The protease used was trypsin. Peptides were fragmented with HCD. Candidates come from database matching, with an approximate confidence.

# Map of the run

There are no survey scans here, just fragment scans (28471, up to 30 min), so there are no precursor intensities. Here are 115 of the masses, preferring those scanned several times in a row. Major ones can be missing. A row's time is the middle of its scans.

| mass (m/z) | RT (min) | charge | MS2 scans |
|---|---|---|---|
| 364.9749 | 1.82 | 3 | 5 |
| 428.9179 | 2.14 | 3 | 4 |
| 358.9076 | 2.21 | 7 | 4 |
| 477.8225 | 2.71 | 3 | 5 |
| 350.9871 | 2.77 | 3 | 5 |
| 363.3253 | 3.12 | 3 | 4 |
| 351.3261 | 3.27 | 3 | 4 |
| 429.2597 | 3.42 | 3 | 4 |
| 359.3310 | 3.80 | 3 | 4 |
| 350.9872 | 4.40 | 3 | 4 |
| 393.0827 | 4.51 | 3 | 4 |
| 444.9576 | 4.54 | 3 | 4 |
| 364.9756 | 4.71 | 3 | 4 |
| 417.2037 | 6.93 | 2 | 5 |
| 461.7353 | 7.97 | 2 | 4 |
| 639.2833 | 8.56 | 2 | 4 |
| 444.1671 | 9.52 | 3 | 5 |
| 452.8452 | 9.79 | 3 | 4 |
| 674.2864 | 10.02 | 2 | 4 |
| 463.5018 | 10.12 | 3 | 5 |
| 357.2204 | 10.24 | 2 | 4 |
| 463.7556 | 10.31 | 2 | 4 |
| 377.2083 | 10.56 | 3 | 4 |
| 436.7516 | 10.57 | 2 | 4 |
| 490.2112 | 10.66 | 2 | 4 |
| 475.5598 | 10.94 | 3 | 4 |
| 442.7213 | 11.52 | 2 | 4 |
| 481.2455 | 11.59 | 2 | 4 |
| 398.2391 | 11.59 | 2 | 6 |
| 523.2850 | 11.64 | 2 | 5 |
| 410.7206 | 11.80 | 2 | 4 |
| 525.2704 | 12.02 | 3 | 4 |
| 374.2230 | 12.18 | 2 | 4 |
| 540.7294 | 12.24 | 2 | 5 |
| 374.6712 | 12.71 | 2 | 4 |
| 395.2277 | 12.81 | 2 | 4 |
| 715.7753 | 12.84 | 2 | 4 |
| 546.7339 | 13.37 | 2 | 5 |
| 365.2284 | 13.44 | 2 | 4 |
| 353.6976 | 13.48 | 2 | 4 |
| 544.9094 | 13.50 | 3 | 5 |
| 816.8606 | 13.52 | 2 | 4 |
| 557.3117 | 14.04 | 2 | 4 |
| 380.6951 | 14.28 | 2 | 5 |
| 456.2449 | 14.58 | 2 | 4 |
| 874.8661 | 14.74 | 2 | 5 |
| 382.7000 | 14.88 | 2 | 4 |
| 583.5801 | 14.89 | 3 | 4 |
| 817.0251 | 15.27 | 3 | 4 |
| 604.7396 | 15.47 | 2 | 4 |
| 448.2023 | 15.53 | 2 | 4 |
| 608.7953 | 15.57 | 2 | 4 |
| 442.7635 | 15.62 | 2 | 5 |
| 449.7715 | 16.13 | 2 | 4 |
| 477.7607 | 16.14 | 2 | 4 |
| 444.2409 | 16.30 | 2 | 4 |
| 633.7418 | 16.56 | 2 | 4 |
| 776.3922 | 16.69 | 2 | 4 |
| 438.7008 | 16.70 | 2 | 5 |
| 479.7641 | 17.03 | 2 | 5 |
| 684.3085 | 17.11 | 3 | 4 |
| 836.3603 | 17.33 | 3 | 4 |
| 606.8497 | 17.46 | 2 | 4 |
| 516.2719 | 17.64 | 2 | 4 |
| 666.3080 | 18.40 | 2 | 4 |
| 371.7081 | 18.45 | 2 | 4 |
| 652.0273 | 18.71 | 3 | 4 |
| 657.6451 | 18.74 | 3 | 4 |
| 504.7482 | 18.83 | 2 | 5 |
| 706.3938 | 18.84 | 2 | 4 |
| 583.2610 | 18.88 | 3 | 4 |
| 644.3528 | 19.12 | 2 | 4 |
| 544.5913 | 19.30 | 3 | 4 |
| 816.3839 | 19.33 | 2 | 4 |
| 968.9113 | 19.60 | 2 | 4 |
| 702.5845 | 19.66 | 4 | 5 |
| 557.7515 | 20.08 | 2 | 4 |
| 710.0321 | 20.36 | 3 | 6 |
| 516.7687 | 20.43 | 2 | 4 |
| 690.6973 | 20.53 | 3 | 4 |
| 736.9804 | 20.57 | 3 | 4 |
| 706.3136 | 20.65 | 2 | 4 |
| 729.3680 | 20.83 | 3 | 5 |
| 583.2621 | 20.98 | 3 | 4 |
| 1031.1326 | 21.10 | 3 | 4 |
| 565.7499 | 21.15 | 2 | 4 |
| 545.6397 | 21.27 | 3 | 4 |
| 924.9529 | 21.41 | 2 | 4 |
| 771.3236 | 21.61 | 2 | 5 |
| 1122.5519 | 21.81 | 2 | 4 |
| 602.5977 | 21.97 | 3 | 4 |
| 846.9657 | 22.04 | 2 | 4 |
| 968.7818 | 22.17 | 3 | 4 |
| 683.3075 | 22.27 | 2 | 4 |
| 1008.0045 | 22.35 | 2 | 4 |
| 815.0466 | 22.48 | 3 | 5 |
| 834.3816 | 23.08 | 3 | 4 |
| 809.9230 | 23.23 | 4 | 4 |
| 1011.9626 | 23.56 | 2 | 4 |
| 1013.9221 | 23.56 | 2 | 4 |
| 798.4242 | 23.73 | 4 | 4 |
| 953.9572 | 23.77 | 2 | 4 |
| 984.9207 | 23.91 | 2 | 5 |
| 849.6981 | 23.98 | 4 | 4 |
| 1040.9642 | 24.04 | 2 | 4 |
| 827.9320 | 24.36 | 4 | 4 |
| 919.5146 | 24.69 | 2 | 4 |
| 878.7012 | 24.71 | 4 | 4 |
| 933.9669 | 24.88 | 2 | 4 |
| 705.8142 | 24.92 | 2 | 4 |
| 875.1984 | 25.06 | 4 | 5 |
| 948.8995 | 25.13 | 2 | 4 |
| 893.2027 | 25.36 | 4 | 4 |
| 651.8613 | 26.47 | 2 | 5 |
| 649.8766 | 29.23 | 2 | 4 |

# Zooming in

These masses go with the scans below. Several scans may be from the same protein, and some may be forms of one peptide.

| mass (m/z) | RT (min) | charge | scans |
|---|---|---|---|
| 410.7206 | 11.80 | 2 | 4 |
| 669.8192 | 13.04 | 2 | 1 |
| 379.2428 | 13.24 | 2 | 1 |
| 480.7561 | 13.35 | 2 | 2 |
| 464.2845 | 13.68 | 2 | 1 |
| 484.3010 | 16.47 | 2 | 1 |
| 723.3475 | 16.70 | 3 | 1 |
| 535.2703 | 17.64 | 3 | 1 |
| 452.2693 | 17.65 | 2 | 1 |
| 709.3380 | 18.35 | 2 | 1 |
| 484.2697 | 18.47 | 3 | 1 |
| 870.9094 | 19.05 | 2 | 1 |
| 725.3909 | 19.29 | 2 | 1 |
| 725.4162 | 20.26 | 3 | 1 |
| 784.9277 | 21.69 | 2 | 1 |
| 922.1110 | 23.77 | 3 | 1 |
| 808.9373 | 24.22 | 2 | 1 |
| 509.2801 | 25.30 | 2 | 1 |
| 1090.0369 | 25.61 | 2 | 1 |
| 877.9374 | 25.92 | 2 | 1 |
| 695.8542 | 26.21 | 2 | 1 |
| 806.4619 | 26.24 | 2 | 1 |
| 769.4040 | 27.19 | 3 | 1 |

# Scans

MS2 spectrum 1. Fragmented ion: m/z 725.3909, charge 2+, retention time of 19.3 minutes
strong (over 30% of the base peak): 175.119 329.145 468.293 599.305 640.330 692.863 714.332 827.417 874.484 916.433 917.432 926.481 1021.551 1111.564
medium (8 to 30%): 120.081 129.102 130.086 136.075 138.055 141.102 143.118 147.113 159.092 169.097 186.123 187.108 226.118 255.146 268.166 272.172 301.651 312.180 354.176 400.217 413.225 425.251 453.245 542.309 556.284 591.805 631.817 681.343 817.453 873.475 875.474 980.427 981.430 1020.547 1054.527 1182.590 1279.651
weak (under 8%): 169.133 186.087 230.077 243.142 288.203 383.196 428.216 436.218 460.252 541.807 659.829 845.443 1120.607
Marked peaks: 175.119 y1 +R, 312.180 y2 +H, 413.225 y3 +T, 599.305 y4 +W, 714.332 y5 +D, 827.417 y6 +I, 926.481 y7 +V, 1111.564 y9 +GQ, 556.284 y9^2, 1182.590 y10 +A, 591.805 y10^2, 1279.651 y11 +P, 640.330 y11^2, 268.166 b3 +GLP, 631.817 y11-NH3^2, 143.118 a2, 226.118 int. PAG, 354.176 int. PAGQ, 453.245 int. PAGQV, 159.092 imm. W
Candidate: GLPAGQVIDWTHR (good)

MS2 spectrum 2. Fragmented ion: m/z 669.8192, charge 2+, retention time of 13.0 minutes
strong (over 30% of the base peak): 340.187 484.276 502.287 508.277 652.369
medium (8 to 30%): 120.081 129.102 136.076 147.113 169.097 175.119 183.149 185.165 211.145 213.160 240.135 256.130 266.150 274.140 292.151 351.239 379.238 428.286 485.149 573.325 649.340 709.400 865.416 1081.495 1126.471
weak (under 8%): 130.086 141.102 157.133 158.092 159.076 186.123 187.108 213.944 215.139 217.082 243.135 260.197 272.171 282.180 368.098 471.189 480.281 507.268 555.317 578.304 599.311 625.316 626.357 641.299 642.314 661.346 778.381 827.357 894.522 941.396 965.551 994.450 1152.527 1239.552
Marked peaks: 175.119 y1 +R, 507.268 y4 +QFG, 578.304 y5 +A, 649.340 y6 +A, 778.381 y7 +E, 865.416 y8 +S, 994.450 y9 +E, 1081.495 y10 +S, 1152.527 y11 +A, 1239.552 y12 +S, 187.108 b2 +VS, 158.092 y1-NH3, 169.097 b2-H2O, 240.135 b3-H2O, 120.081 imm. F
Candidate: VSASESEAAQFGR (firm)

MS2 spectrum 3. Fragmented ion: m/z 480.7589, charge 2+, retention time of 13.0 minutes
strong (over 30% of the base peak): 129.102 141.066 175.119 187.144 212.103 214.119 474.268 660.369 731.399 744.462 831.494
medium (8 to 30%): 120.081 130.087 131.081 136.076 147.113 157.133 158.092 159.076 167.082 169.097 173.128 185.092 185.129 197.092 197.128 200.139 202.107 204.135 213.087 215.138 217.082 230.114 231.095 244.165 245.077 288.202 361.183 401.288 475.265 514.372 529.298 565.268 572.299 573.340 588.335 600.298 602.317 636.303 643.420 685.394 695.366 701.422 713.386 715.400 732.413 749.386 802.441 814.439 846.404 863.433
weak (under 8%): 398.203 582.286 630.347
Marked peaks: 175.119 y1 +R, 361.183 y3 +AD, 474.268 y4 +L, 573.340 y5 +V, 660.369 y6 +S, 731.399 y7 +A, 802.441 y8 +A, 159.076 b2 +GT, 230.114 b3 +A, 158.092 y1-NH3, 141.066 b2-H2O, 212.103 b3-H2O, 131.081 a2
Candidate: GTAASVLADR (firm)
Looks chimeric with: VNLAM[Oxidation]DVGK [z=2] - 147.113 y1, 204.135 y2, 214.119 b2, 565.268 y5, 636.303 y6, 749.386 y7, 863.433 y8

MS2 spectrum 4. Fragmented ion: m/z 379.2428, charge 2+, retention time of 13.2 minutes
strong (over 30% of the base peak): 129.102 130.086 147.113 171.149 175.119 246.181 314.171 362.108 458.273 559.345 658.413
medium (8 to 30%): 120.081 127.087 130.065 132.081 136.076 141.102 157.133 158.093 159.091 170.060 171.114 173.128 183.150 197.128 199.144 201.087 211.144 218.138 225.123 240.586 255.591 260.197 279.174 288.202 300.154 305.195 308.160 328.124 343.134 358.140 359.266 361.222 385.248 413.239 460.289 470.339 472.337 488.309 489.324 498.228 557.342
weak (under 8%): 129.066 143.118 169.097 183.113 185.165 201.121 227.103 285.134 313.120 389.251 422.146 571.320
Marked peaks: 147.113 y1 +K, 246.181 y2 +V, 359.266 y3 +L, 488.309 y4 +E, 559.345 y5 +A, 658.413 y6 +V, 199.144 b2 +VV, 129.102 y1-H2O, 130.086 y1-NH3, 171.149 a2, 300.154 int. VAE, 314.171 int. AEL, 413.239 int. VAEL
Candidate: VVAELVK (firm)

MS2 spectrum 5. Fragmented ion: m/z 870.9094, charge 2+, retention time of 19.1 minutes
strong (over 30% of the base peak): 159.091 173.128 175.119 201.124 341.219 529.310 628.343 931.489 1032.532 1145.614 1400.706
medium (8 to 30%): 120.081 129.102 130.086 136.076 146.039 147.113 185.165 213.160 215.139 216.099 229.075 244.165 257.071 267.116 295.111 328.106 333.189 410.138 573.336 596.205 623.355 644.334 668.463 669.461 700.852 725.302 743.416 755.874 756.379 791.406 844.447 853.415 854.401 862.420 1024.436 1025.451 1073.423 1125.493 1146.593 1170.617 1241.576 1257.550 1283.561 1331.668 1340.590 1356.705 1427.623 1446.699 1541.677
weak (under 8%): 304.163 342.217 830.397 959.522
Marked peaks: 175.119 y1 +R, 333.189 y3 +TG, 529.310 y5 +PV, 644.334 y6 +D, 844.447 y8 +TV, 931.489 y9 +S, 1032.532 y10 +T, 1145.614 y11 +L, 1331.668 y13 +GE, 1446.699 y14 +D, 295.111 b2 +M[Oxidation]F, 410.138 b3 +D, 596.205 b5 +GE, 267.116 a2, 120.081 imm. F
Candidate: M[Oxidation]FDGELTSTVDPVTGR (firm)

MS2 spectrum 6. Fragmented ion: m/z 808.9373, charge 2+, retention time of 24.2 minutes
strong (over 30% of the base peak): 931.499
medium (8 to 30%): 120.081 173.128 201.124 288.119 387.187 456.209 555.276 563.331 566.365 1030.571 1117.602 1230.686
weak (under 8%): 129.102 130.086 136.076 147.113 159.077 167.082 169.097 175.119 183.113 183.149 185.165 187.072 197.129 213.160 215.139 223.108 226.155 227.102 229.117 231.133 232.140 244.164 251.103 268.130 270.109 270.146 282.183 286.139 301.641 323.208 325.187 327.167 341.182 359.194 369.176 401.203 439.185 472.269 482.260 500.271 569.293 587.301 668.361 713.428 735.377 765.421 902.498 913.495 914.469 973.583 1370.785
Marked peaks: 175.119 y1 +R, 232.140 y2 +G, 563.331 y5 +AFL, 735.377 y7 +GD, 931.499 y9 +PV, 1030.571 y10 +V, 1117.602 y11 +S, 1230.686 y12 +L, 159.077 b2 +TG, 288.119 b3 +E, 387.187 b4 +V, 500.271 b5 +L, 587.301 b6 +S, 913.495 y9-H2O, 914.469 y9-NH3, 270.109 b3-H2O, 369.176 b4-H2O, 482.260 b5-H2O, 569.293 b6-H2O, 668.361 b7-H2O, 765.421 b8-H2O, 359.194 a4, 173.128 int. LS-CO, 183.113 int. LS-H2O, 185.165 int. VL-CO, 187.072 int. GE, 197.129 int. VP, 201.124 int. LS, 213.160 int. VL, 229.117 int. EV, 268.130 int. GEV-H2O, 286.139 int. GEV, 120.081 imm. F
Candidate: TGEVLSVPVGDAFLGR (firm)

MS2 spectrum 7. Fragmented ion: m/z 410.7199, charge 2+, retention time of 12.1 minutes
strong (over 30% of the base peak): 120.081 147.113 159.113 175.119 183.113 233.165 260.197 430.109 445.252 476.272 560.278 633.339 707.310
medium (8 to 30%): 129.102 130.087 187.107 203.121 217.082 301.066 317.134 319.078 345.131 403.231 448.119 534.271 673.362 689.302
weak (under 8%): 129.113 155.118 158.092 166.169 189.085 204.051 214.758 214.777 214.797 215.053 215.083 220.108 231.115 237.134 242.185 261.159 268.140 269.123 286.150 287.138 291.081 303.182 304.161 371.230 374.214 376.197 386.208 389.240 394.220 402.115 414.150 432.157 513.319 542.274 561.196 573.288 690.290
Marked peaks: 175.119 y1 +R, 374.214 y3 +AQ, 445.252 y4 +A, 560.278 y5 +D, 673.362 y6 +L, 261.159 b2 +FL, 158.092 y1-NH3, 286.150 y2-NH3, 542.274 y5-H2O, 233.165 a2, 120.081 imm. F, 129.113 imm. R
Candidate: FLDAAQR (firm)

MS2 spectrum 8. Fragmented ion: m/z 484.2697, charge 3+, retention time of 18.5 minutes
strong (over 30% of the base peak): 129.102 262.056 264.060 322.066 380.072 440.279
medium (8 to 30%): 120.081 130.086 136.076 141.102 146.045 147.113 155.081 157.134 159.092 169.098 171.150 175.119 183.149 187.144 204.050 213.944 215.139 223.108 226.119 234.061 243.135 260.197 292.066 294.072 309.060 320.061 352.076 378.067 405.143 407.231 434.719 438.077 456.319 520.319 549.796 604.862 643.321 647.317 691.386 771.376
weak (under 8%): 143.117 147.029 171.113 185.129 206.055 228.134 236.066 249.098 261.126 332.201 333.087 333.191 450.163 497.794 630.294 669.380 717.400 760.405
Marked peaks: 147.113 y1 +K, 333.191 y2 +W, 647.317 y5 +QDA, 760.405 y6 +L, 691.386 b6, 129.102 y1-H2O, 130.086 y1-NH3, 630.294 y5-NH3, 171.150 a2, 159.092 imm. W
Candidate: VVQHNLLQDAWK (good)

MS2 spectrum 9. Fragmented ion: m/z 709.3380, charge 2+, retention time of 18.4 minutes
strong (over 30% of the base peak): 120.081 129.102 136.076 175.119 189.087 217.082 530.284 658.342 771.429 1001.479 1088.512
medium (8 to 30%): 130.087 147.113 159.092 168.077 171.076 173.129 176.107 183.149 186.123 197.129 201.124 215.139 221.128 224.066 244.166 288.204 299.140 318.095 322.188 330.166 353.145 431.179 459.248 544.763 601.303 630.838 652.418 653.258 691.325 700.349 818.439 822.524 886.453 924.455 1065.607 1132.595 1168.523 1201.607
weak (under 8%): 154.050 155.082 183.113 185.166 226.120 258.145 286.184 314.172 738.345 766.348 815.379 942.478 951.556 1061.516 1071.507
Marked peaks: 175.119 y1 +R, 322.188 y2 +F, 459.248 y3 +H, 530.284 y4 +A, 658.342 y5 +Q, 771.429 y6 +L, 886.453 y7 +D, 1001.479 y8 +D, 1088.512 y9 +S, 544.763 y9^2, 1201.607 y10 +I, 601.303 y10^2, 217.082 b2 +SE, 330.166 b3 +I, 189.087 a2, 173.129 int. IS-CO, 183.113 int. IS-H2O, 201.124 int. IS, 318.095 int. SDD, 431.179 int. ISDD, 120.081 imm. F
Candidate: SEISDDLQAHFR (firm)

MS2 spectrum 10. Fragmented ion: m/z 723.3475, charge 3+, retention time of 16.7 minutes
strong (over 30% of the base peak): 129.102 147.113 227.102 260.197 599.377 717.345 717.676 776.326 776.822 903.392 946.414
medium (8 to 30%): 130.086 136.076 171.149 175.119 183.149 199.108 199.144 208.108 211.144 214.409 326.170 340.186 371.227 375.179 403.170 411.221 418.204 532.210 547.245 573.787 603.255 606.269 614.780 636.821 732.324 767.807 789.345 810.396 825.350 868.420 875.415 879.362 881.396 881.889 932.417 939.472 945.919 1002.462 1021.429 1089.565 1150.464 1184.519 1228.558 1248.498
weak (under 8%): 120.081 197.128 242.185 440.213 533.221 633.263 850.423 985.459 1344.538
Marked peaks: 175.119 y1 +R, 418.204 y4 +GAD, 547.245 y5 +E, 732.324 y7 +GQ, 789.345 y8 +G, 903.392 y9 +N, 1002.462 y10 +V, 1228.558 y12 +PE, 614.780 y12^2, 939.472 b10, 606.269 y12-NH3^2, 850.423 b9-H2O, 717.345 precursor-NH3^3, 717.676 precursor-NH3^3 isotope
Candidate: APVVDEGSLAPEVNGGQEGADR at M+1 (good)

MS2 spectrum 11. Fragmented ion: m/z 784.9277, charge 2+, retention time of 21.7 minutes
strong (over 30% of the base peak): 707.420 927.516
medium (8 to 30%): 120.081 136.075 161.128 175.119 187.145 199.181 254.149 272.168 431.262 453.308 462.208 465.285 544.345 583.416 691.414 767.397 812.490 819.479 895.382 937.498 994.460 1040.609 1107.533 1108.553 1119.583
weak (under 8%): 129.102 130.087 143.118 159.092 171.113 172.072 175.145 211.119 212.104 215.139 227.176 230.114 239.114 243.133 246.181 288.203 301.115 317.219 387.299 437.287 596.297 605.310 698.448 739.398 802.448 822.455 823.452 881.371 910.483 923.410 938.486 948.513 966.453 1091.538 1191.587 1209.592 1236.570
Marked peaks: 175.119 y1 +R, 272.168 y2 +P, 707.420 y6, 822.455 y7 +D, 171.113 b2 +GL, 254.149 b3-H2O, 143.118 a2, 120.081 imm. F
Candidate: GLTFTQVDPPQLPR (good)

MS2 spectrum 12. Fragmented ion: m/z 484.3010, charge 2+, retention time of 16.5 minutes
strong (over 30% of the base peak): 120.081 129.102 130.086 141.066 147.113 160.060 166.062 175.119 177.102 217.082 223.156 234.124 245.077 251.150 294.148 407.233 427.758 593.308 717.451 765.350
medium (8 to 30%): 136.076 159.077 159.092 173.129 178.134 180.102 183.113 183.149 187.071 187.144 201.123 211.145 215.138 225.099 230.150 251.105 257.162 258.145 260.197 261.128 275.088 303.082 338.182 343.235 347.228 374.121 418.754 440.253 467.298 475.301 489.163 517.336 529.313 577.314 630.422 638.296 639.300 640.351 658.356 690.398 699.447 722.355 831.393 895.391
Marked peaks: 147.113 y1 +K, 260.197 y2 +L, 347.228 y3 +S, 517.336 y5 +GL, 630.422 y6 +L, 717.451 y7 +S, 427.758 y8^2 +H, 251.150 b2 +LH, 338.182 b3 +S, 129.102 y1-H2O, 130.086 y1-NH3, 699.447 y7-H2O, 418.754 y8-H2O^2, 690.398 b7-H2O, 223.156 a2, 258.145 int. SLG
Candidate: LHSLGLSLK (firm)

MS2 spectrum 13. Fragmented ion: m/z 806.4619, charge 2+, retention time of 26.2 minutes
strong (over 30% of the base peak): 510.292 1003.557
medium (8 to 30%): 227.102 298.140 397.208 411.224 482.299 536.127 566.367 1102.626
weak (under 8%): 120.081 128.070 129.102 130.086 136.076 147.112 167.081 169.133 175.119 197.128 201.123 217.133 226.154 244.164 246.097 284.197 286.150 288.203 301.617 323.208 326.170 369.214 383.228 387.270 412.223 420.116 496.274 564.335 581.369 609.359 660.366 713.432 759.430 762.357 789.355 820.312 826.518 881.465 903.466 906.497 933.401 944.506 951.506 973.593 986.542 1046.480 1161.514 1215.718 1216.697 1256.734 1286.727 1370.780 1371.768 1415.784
Marked peaks: 175.119 y1 +R, 288.203 y2 +L, 387.270 y3 +V, 660.366 y6 +GTD, 759.430 y7 +V, 906.497 y8 +F, 1003.557 y9 +P, 1102.626 y10 +V, 1215.718 y11 +L, 1286.727 y12 +A, 1415.784 y13 +E, 197.128 b2 +VP, 326.170 b3 +E, 397.208 b4 +A, 510.292 b5 +L, 609.359 b6 +V, 986.542 y9-NH3, 169.133 a2, 369.214 a4, 482.299 a5, 227.102 int. PE, 284.197 int. ALV, 298.140 int. PEA, 411.224 int. PEAL, 120.081 imm. F
Candidate: VPEALVPFVGTDVLR (firm)

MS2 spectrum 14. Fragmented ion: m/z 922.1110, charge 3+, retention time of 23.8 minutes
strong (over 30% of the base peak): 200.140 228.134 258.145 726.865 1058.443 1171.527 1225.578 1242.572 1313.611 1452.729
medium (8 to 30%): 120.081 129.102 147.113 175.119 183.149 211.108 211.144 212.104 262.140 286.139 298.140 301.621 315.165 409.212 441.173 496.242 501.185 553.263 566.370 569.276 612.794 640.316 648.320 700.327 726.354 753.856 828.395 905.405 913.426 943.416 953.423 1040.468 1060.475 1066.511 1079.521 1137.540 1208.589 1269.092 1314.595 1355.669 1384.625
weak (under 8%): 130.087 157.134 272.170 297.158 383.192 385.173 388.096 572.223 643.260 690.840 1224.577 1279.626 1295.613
Marked peaks: 147.113 y1 +K, 262.140 y2 +D, 409.212 y3 +F, 496.242 y4 +S, 553.263 y5 +G, 700.327 y6 +F, 828.395 y7 +Q, 943.416 y8 +D, 1058.443 y9 +D, 1171.527 y10 +I, 1242.572 y11 +A, 1313.611 y12 +A, 1384.625 y13 +A, 1225.578 y24^2, 1269.092 y25^2 +S, 228.134 b2 +NL, 315.165 b3 +S, 640.316 b7, 690.840 b14^2, 726.354 b15^2 +A, 129.102 y1-H2O, 130.087 y1-NH3, 1295.613 y12-H2O, 211.108 b2-NH3, 297.158 b3-H2O, 298.140 b3-NH3, 200.140 a2, 212.104 int. PN, 385.173 int. PTGE, 441.173 int. PNGGD, 120.081 imm. F
Candidate: NLSPNGGDKPTGELAAAIDDQFGSFDK (firm)

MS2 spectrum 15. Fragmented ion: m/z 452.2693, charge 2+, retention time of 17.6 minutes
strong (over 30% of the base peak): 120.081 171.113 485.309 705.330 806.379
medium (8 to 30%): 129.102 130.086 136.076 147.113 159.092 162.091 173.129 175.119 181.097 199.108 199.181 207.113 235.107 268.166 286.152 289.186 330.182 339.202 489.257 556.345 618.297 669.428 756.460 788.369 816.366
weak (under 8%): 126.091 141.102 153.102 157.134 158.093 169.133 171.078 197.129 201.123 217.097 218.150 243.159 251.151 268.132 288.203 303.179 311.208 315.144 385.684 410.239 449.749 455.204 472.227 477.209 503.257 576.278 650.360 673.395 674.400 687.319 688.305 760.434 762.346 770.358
Marked peaks: 147.113 y1 +K, 218.150 y2 +A, 289.186 y3 +A, 485.309 y5 +PV, 243.159 y5^2, 556.345 y6 +A, 669.428 y7 +L, 756.460 y8 +S, 235.107 b2 +FS, 129.102 y1-H2O, 130.086 y1-NH3, 201.123 y2-NH3, 217.097 b2-H2O, 330.182 b3-H2O, 207.113 a2, 268.166 int. APV, 339.202 int. APVA, 120.081 imm. F
Candidate: FSLAPVAAK (firm)

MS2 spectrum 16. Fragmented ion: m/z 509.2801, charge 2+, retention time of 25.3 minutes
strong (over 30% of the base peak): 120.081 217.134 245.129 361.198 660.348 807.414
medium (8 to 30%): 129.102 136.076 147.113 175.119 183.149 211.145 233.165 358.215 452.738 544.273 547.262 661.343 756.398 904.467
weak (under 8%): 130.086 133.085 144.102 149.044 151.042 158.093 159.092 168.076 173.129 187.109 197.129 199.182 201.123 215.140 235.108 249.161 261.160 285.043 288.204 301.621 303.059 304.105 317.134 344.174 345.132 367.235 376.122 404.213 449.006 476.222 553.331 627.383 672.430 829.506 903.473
Marked peaks: 175.119 y1 +R, 361.198 y2 +W, 476.222 y3 +D, 547.262 y4 +A, 660.348 y5 +L, 807.414 y6 +F, 404.213 y6^2, 904.467 y7 +P, 452.738 y7^2, 211.145 b2 +LP, 358.215 b3 +F, 158.093 y1-NH3, 344.174 y2-NH3, 183.149 a2, 217.134 int. PF-CO, 233.165 int. FL-CO, 245.129 int. PF, 261.160 int. FL, 544.273 int. PFLAD, 120.081 imm. F, 159.092 imm. W
Candidate: LPFLADWR (firm)

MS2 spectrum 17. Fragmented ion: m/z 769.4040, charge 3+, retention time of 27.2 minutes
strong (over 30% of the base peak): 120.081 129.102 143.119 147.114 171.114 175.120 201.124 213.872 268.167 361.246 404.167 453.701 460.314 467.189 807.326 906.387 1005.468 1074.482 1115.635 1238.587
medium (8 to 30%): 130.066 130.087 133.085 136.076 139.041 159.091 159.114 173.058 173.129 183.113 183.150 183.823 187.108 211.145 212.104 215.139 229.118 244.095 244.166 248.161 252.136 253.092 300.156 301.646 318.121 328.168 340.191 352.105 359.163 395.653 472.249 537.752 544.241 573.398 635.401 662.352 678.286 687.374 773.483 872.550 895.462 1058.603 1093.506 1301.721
Marked peaks: 147.114 y1 +K, 248.161 y2 +T, 361.246 y3 +L, 460.314 y4 +V, 573.398 y5 +L, 773.483 y7 +EA, 872.550 y8 +V, 1058.603 y10 +DA, 1115.635 y11 +G, 1301.721 y13 +SV, 253.092 b2 +HD, 467.189 b4 +VD, 678.286 b6 +PN, 807.326 b7 +E, 404.167 b7^2, 906.387 b8 +V, 453.701 b8^2, 1005.468 b9 +V, 129.102 y1-H2O, 130.087 y1-NH3, 395.653 b7-NH3^2, 1074.482 b10-H2O, 537.752 b10-H2O^2, 143.119 int. AV-CO, 159.114 int. VS-CO, 171.114 int. AV, 173.058 int. GD, 187.108 int. VS, 201.124 int. EV-CO, 212.104 int. PN, 215.139 int. LT, 229.118 int. EV, 244.095 int. NE, 300.156 int. AVE
Candidate: HDVDPNEVVSVGDAVEALVLTK (firm)

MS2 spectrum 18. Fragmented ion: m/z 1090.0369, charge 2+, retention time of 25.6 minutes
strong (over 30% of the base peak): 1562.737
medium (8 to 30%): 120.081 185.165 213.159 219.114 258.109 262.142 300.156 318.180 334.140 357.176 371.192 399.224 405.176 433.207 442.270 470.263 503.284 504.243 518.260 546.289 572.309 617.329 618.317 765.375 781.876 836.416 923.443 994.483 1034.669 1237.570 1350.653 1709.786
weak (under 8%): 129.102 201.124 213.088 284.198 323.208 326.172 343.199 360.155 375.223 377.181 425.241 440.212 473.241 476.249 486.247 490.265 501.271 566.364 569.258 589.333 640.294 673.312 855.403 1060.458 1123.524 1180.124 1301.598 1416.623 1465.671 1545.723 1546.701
Marked peaks: 262.142 y2 +DK, 375.223 y3 +I, 503.284 y4 +Q, 618.317 y5 +D, 765.375 y6 +F, 836.416 y7 +A, 923.443 y8 +S, 994.483 y9 +A, 1123.524 y10 +E, 1237.570 y11 +N, 1350.653 y12 +L, 1465.671 y13 +D, 1562.737 y14 +P, 781.876 y14^2, 1709.786 y15 +F, 855.403 y15^2, 213.159 b2 +VL, 284.198 b3 +A, 399.224 b4 +D, 470.263 b5 +A, 617.329 b6 +F, 129.102 y1-H2O, 486.247 y4-NH3, 1545.723 y14-NH3, 185.165 a2, 589.333 a6, 213.088 int. PD, 219.114 int. AF, 258.109 int. ADA, 300.156 int. LAD, 326.172 int. PDL, 334.140 int. DAF, 357.176 int. LNE, 360.155 int. FPD, 371.192 int. LADA, 377.181 int. ASAF, 405.176 int. ADAF, 440.212 int. PDLN, 473.241 int. FPDL, 504.243 int. FDQI, 569.258 int. PDLNE, 640.294 int. PDLNEA, 120.081 imm. F
Candidate: VLADAFPDLNEASAFDQIDK (firm)

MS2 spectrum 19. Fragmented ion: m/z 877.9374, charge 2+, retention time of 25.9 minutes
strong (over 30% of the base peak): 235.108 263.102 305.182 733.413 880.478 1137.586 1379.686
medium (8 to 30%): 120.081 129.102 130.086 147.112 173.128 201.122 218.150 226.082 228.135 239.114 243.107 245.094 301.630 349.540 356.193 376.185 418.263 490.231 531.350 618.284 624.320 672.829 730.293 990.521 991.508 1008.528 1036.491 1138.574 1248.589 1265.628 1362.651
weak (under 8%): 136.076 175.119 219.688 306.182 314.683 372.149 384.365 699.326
Marked peaks: 147.112 y1 +K, 218.150 y2 +A, 305.182 y3 +S, 418.263 y4 +L, 531.350 y5 +L, 733.413 y7 +SD, 880.478 y8 +F, 1008.528 y9 +Q, 1137.586 y10 +E, 1265.628 y11 +Q, 1379.686 y12 +N, 263.102 b2 +DF, 376.185 b3 +L, 490.231 b4 +N, 618.284 b5 +Q, 129.102 y1-H2O, 130.086 y1-NH3, 201.122 y2-NH3, 990.521 y9-H2O, 991.508 y9-NH3, 1248.589 y11-NH3, 624.320 y11-H2O^2, 1362.651 y12-NH3, 245.094 b2-H2O, 730.293 b6-NH3, 235.108 a2, 228.135 int. LN, 243.107 int. NQ, 356.193 int. LNQ, 372.149 int. NQE, 120.081 imm. F
Candidate: DFLNQEQFSDLLSAK (firm)

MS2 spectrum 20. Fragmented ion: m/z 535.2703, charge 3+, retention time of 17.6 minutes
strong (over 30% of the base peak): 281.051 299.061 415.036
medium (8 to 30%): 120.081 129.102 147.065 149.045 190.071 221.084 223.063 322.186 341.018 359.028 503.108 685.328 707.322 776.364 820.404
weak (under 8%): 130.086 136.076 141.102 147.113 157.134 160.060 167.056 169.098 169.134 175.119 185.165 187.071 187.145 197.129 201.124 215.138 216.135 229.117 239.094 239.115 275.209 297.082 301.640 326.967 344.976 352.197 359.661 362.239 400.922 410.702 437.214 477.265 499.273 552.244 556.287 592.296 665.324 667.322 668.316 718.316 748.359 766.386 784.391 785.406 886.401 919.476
Marked peaks: 147.113 y1 +K, 275.209 y2 +K, 362.239 y3 +S, 477.265 y4 +D, 592.296 y5 +D, 707.322 y6 +D, 820.404 y7 +L, 410.702 y7^2, 919.476 y8 +V, 239.115 b2 +HT, 352.197 b3 +I, 499.273 b4 +F, 556.287 b5 +G, 685.328 b6 +E, 784.391 b7 +V, 129.102 y1-H2O, 130.086 y1-NH3, 667.322 b6-H2O, 766.386 b7-H2O, 120.081 imm. F
Candidate: HTIFGEVLDDDSKK (firm)

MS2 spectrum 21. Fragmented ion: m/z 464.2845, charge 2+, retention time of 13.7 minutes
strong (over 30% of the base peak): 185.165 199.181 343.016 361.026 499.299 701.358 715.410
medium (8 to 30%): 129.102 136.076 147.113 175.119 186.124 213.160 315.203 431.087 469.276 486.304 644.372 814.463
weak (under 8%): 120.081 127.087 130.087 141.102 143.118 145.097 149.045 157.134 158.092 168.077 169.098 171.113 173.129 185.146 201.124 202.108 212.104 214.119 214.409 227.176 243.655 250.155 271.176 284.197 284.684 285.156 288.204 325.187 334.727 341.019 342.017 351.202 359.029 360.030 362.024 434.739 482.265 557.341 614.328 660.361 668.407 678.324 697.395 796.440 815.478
Marked peaks: 175.119 y1 +R, 288.204 y2 +L, 486.304 y4 +PT, 243.655 y4^2, 557.341 y5 +A, 644.372 y6 +S, 715.410 y7 +A, 213.160 b2 +IV, 284.197 b3 +A, 158.092 y1-NH3, 271.176 y2-NH3, 469.276 y4-NH3, 697.395 y7-H2O, 185.165 a2
Candidate: IVASAPTLR (firm)

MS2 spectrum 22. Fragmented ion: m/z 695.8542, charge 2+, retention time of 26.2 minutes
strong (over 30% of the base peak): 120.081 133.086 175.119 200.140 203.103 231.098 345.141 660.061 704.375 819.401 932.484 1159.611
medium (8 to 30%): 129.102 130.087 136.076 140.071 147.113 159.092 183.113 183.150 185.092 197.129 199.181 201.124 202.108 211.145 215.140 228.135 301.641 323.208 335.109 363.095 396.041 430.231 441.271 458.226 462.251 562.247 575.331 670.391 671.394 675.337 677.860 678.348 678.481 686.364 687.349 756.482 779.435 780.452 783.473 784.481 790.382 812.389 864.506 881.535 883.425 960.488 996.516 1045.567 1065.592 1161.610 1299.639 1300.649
Marked peaks: 175.119 y1 +R, 462.251 y3 +TW, 575.331 y4 +L, 704.375 y5 +E, 819.401 y6 +D, 932.484 y7 +L, 1045.567 y8 +I, 1159.611 y9 +N, 231.098 b2 +TE, 345.141 b3 +N, 458.226 b4 +I, 686.364 y5-H2O, 687.349 y5-NH3, 203.103 a2, 430.231 a4, 197.129 int. LT-H2O, 200.140 int. NI-CO, 215.140 int. LT, 228.135 int. NI, 159.092 imm. W
Candidate: TENILDELTWR at M+1 (firm)

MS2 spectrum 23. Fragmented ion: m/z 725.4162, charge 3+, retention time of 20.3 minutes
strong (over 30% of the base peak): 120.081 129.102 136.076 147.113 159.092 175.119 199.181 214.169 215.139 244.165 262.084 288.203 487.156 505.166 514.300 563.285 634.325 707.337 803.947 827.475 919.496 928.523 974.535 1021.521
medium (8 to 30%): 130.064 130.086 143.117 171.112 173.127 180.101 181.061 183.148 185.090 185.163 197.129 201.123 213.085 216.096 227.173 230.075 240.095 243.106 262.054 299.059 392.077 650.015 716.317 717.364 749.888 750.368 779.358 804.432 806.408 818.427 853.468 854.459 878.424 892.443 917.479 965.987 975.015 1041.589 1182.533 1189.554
Marked peaks: 175.119 y1 +R, 288.203 y2 +I, 514.300 y4 +PE, 827.475 y7 +GQK, 928.523 y8 +T, 1041.589 y9 +I, 803.947 y14^2, 853.468 y15^2 +V, 974.535 y18^2 +NGA, 227.173 b2 +LI, 199.181 a2
Candidate: LINGAVHDLSLITGQKPEIR (good)

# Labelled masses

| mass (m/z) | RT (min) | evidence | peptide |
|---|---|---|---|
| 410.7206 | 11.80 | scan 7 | FLDAAQR |
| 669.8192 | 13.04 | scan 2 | VSASESEAAQFGR |
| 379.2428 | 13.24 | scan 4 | VVAELVK |
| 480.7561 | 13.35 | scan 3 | GTAASVLADR |
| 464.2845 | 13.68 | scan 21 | IVASAPTLR |
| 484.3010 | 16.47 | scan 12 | LHSLGLSLK |
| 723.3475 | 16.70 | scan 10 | APVVDEGSLAPEVNGGQEGADR at M+1 |
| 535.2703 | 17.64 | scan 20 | HTIFGEVLDDDSKK |
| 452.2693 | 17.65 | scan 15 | FSLAPVAAK |
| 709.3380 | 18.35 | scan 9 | SEISDDLQAHFR |
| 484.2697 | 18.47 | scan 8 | VVQHNLLQDAWK |
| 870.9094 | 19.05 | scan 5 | M[Oxidation]FDGELTSTVDPVTGR |
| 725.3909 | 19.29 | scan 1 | GLPAGQVIDWTHR |
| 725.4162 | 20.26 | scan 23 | LINGAVHDLSLITGQKPEIR |
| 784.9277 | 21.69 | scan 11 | GLTFTQVDPPQLPR |
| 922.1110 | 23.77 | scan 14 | NLSPNGGDKPTGELAAAIDDQFGSFDK |
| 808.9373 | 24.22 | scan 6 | TGEVLSVPVGDAFLGR |
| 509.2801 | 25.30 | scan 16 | LPFLADWR |
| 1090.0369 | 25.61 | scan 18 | VLADAFPDLNEASAFDQIDK |
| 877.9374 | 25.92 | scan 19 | DFLNQEQFSDLLSAK |
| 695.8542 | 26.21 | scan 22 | TENILDELTWR at M+1 |
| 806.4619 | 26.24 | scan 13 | VPEALVPFVGTDVLR |
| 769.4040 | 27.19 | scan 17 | HDVDPNEVVSVGDAVEALVLTK |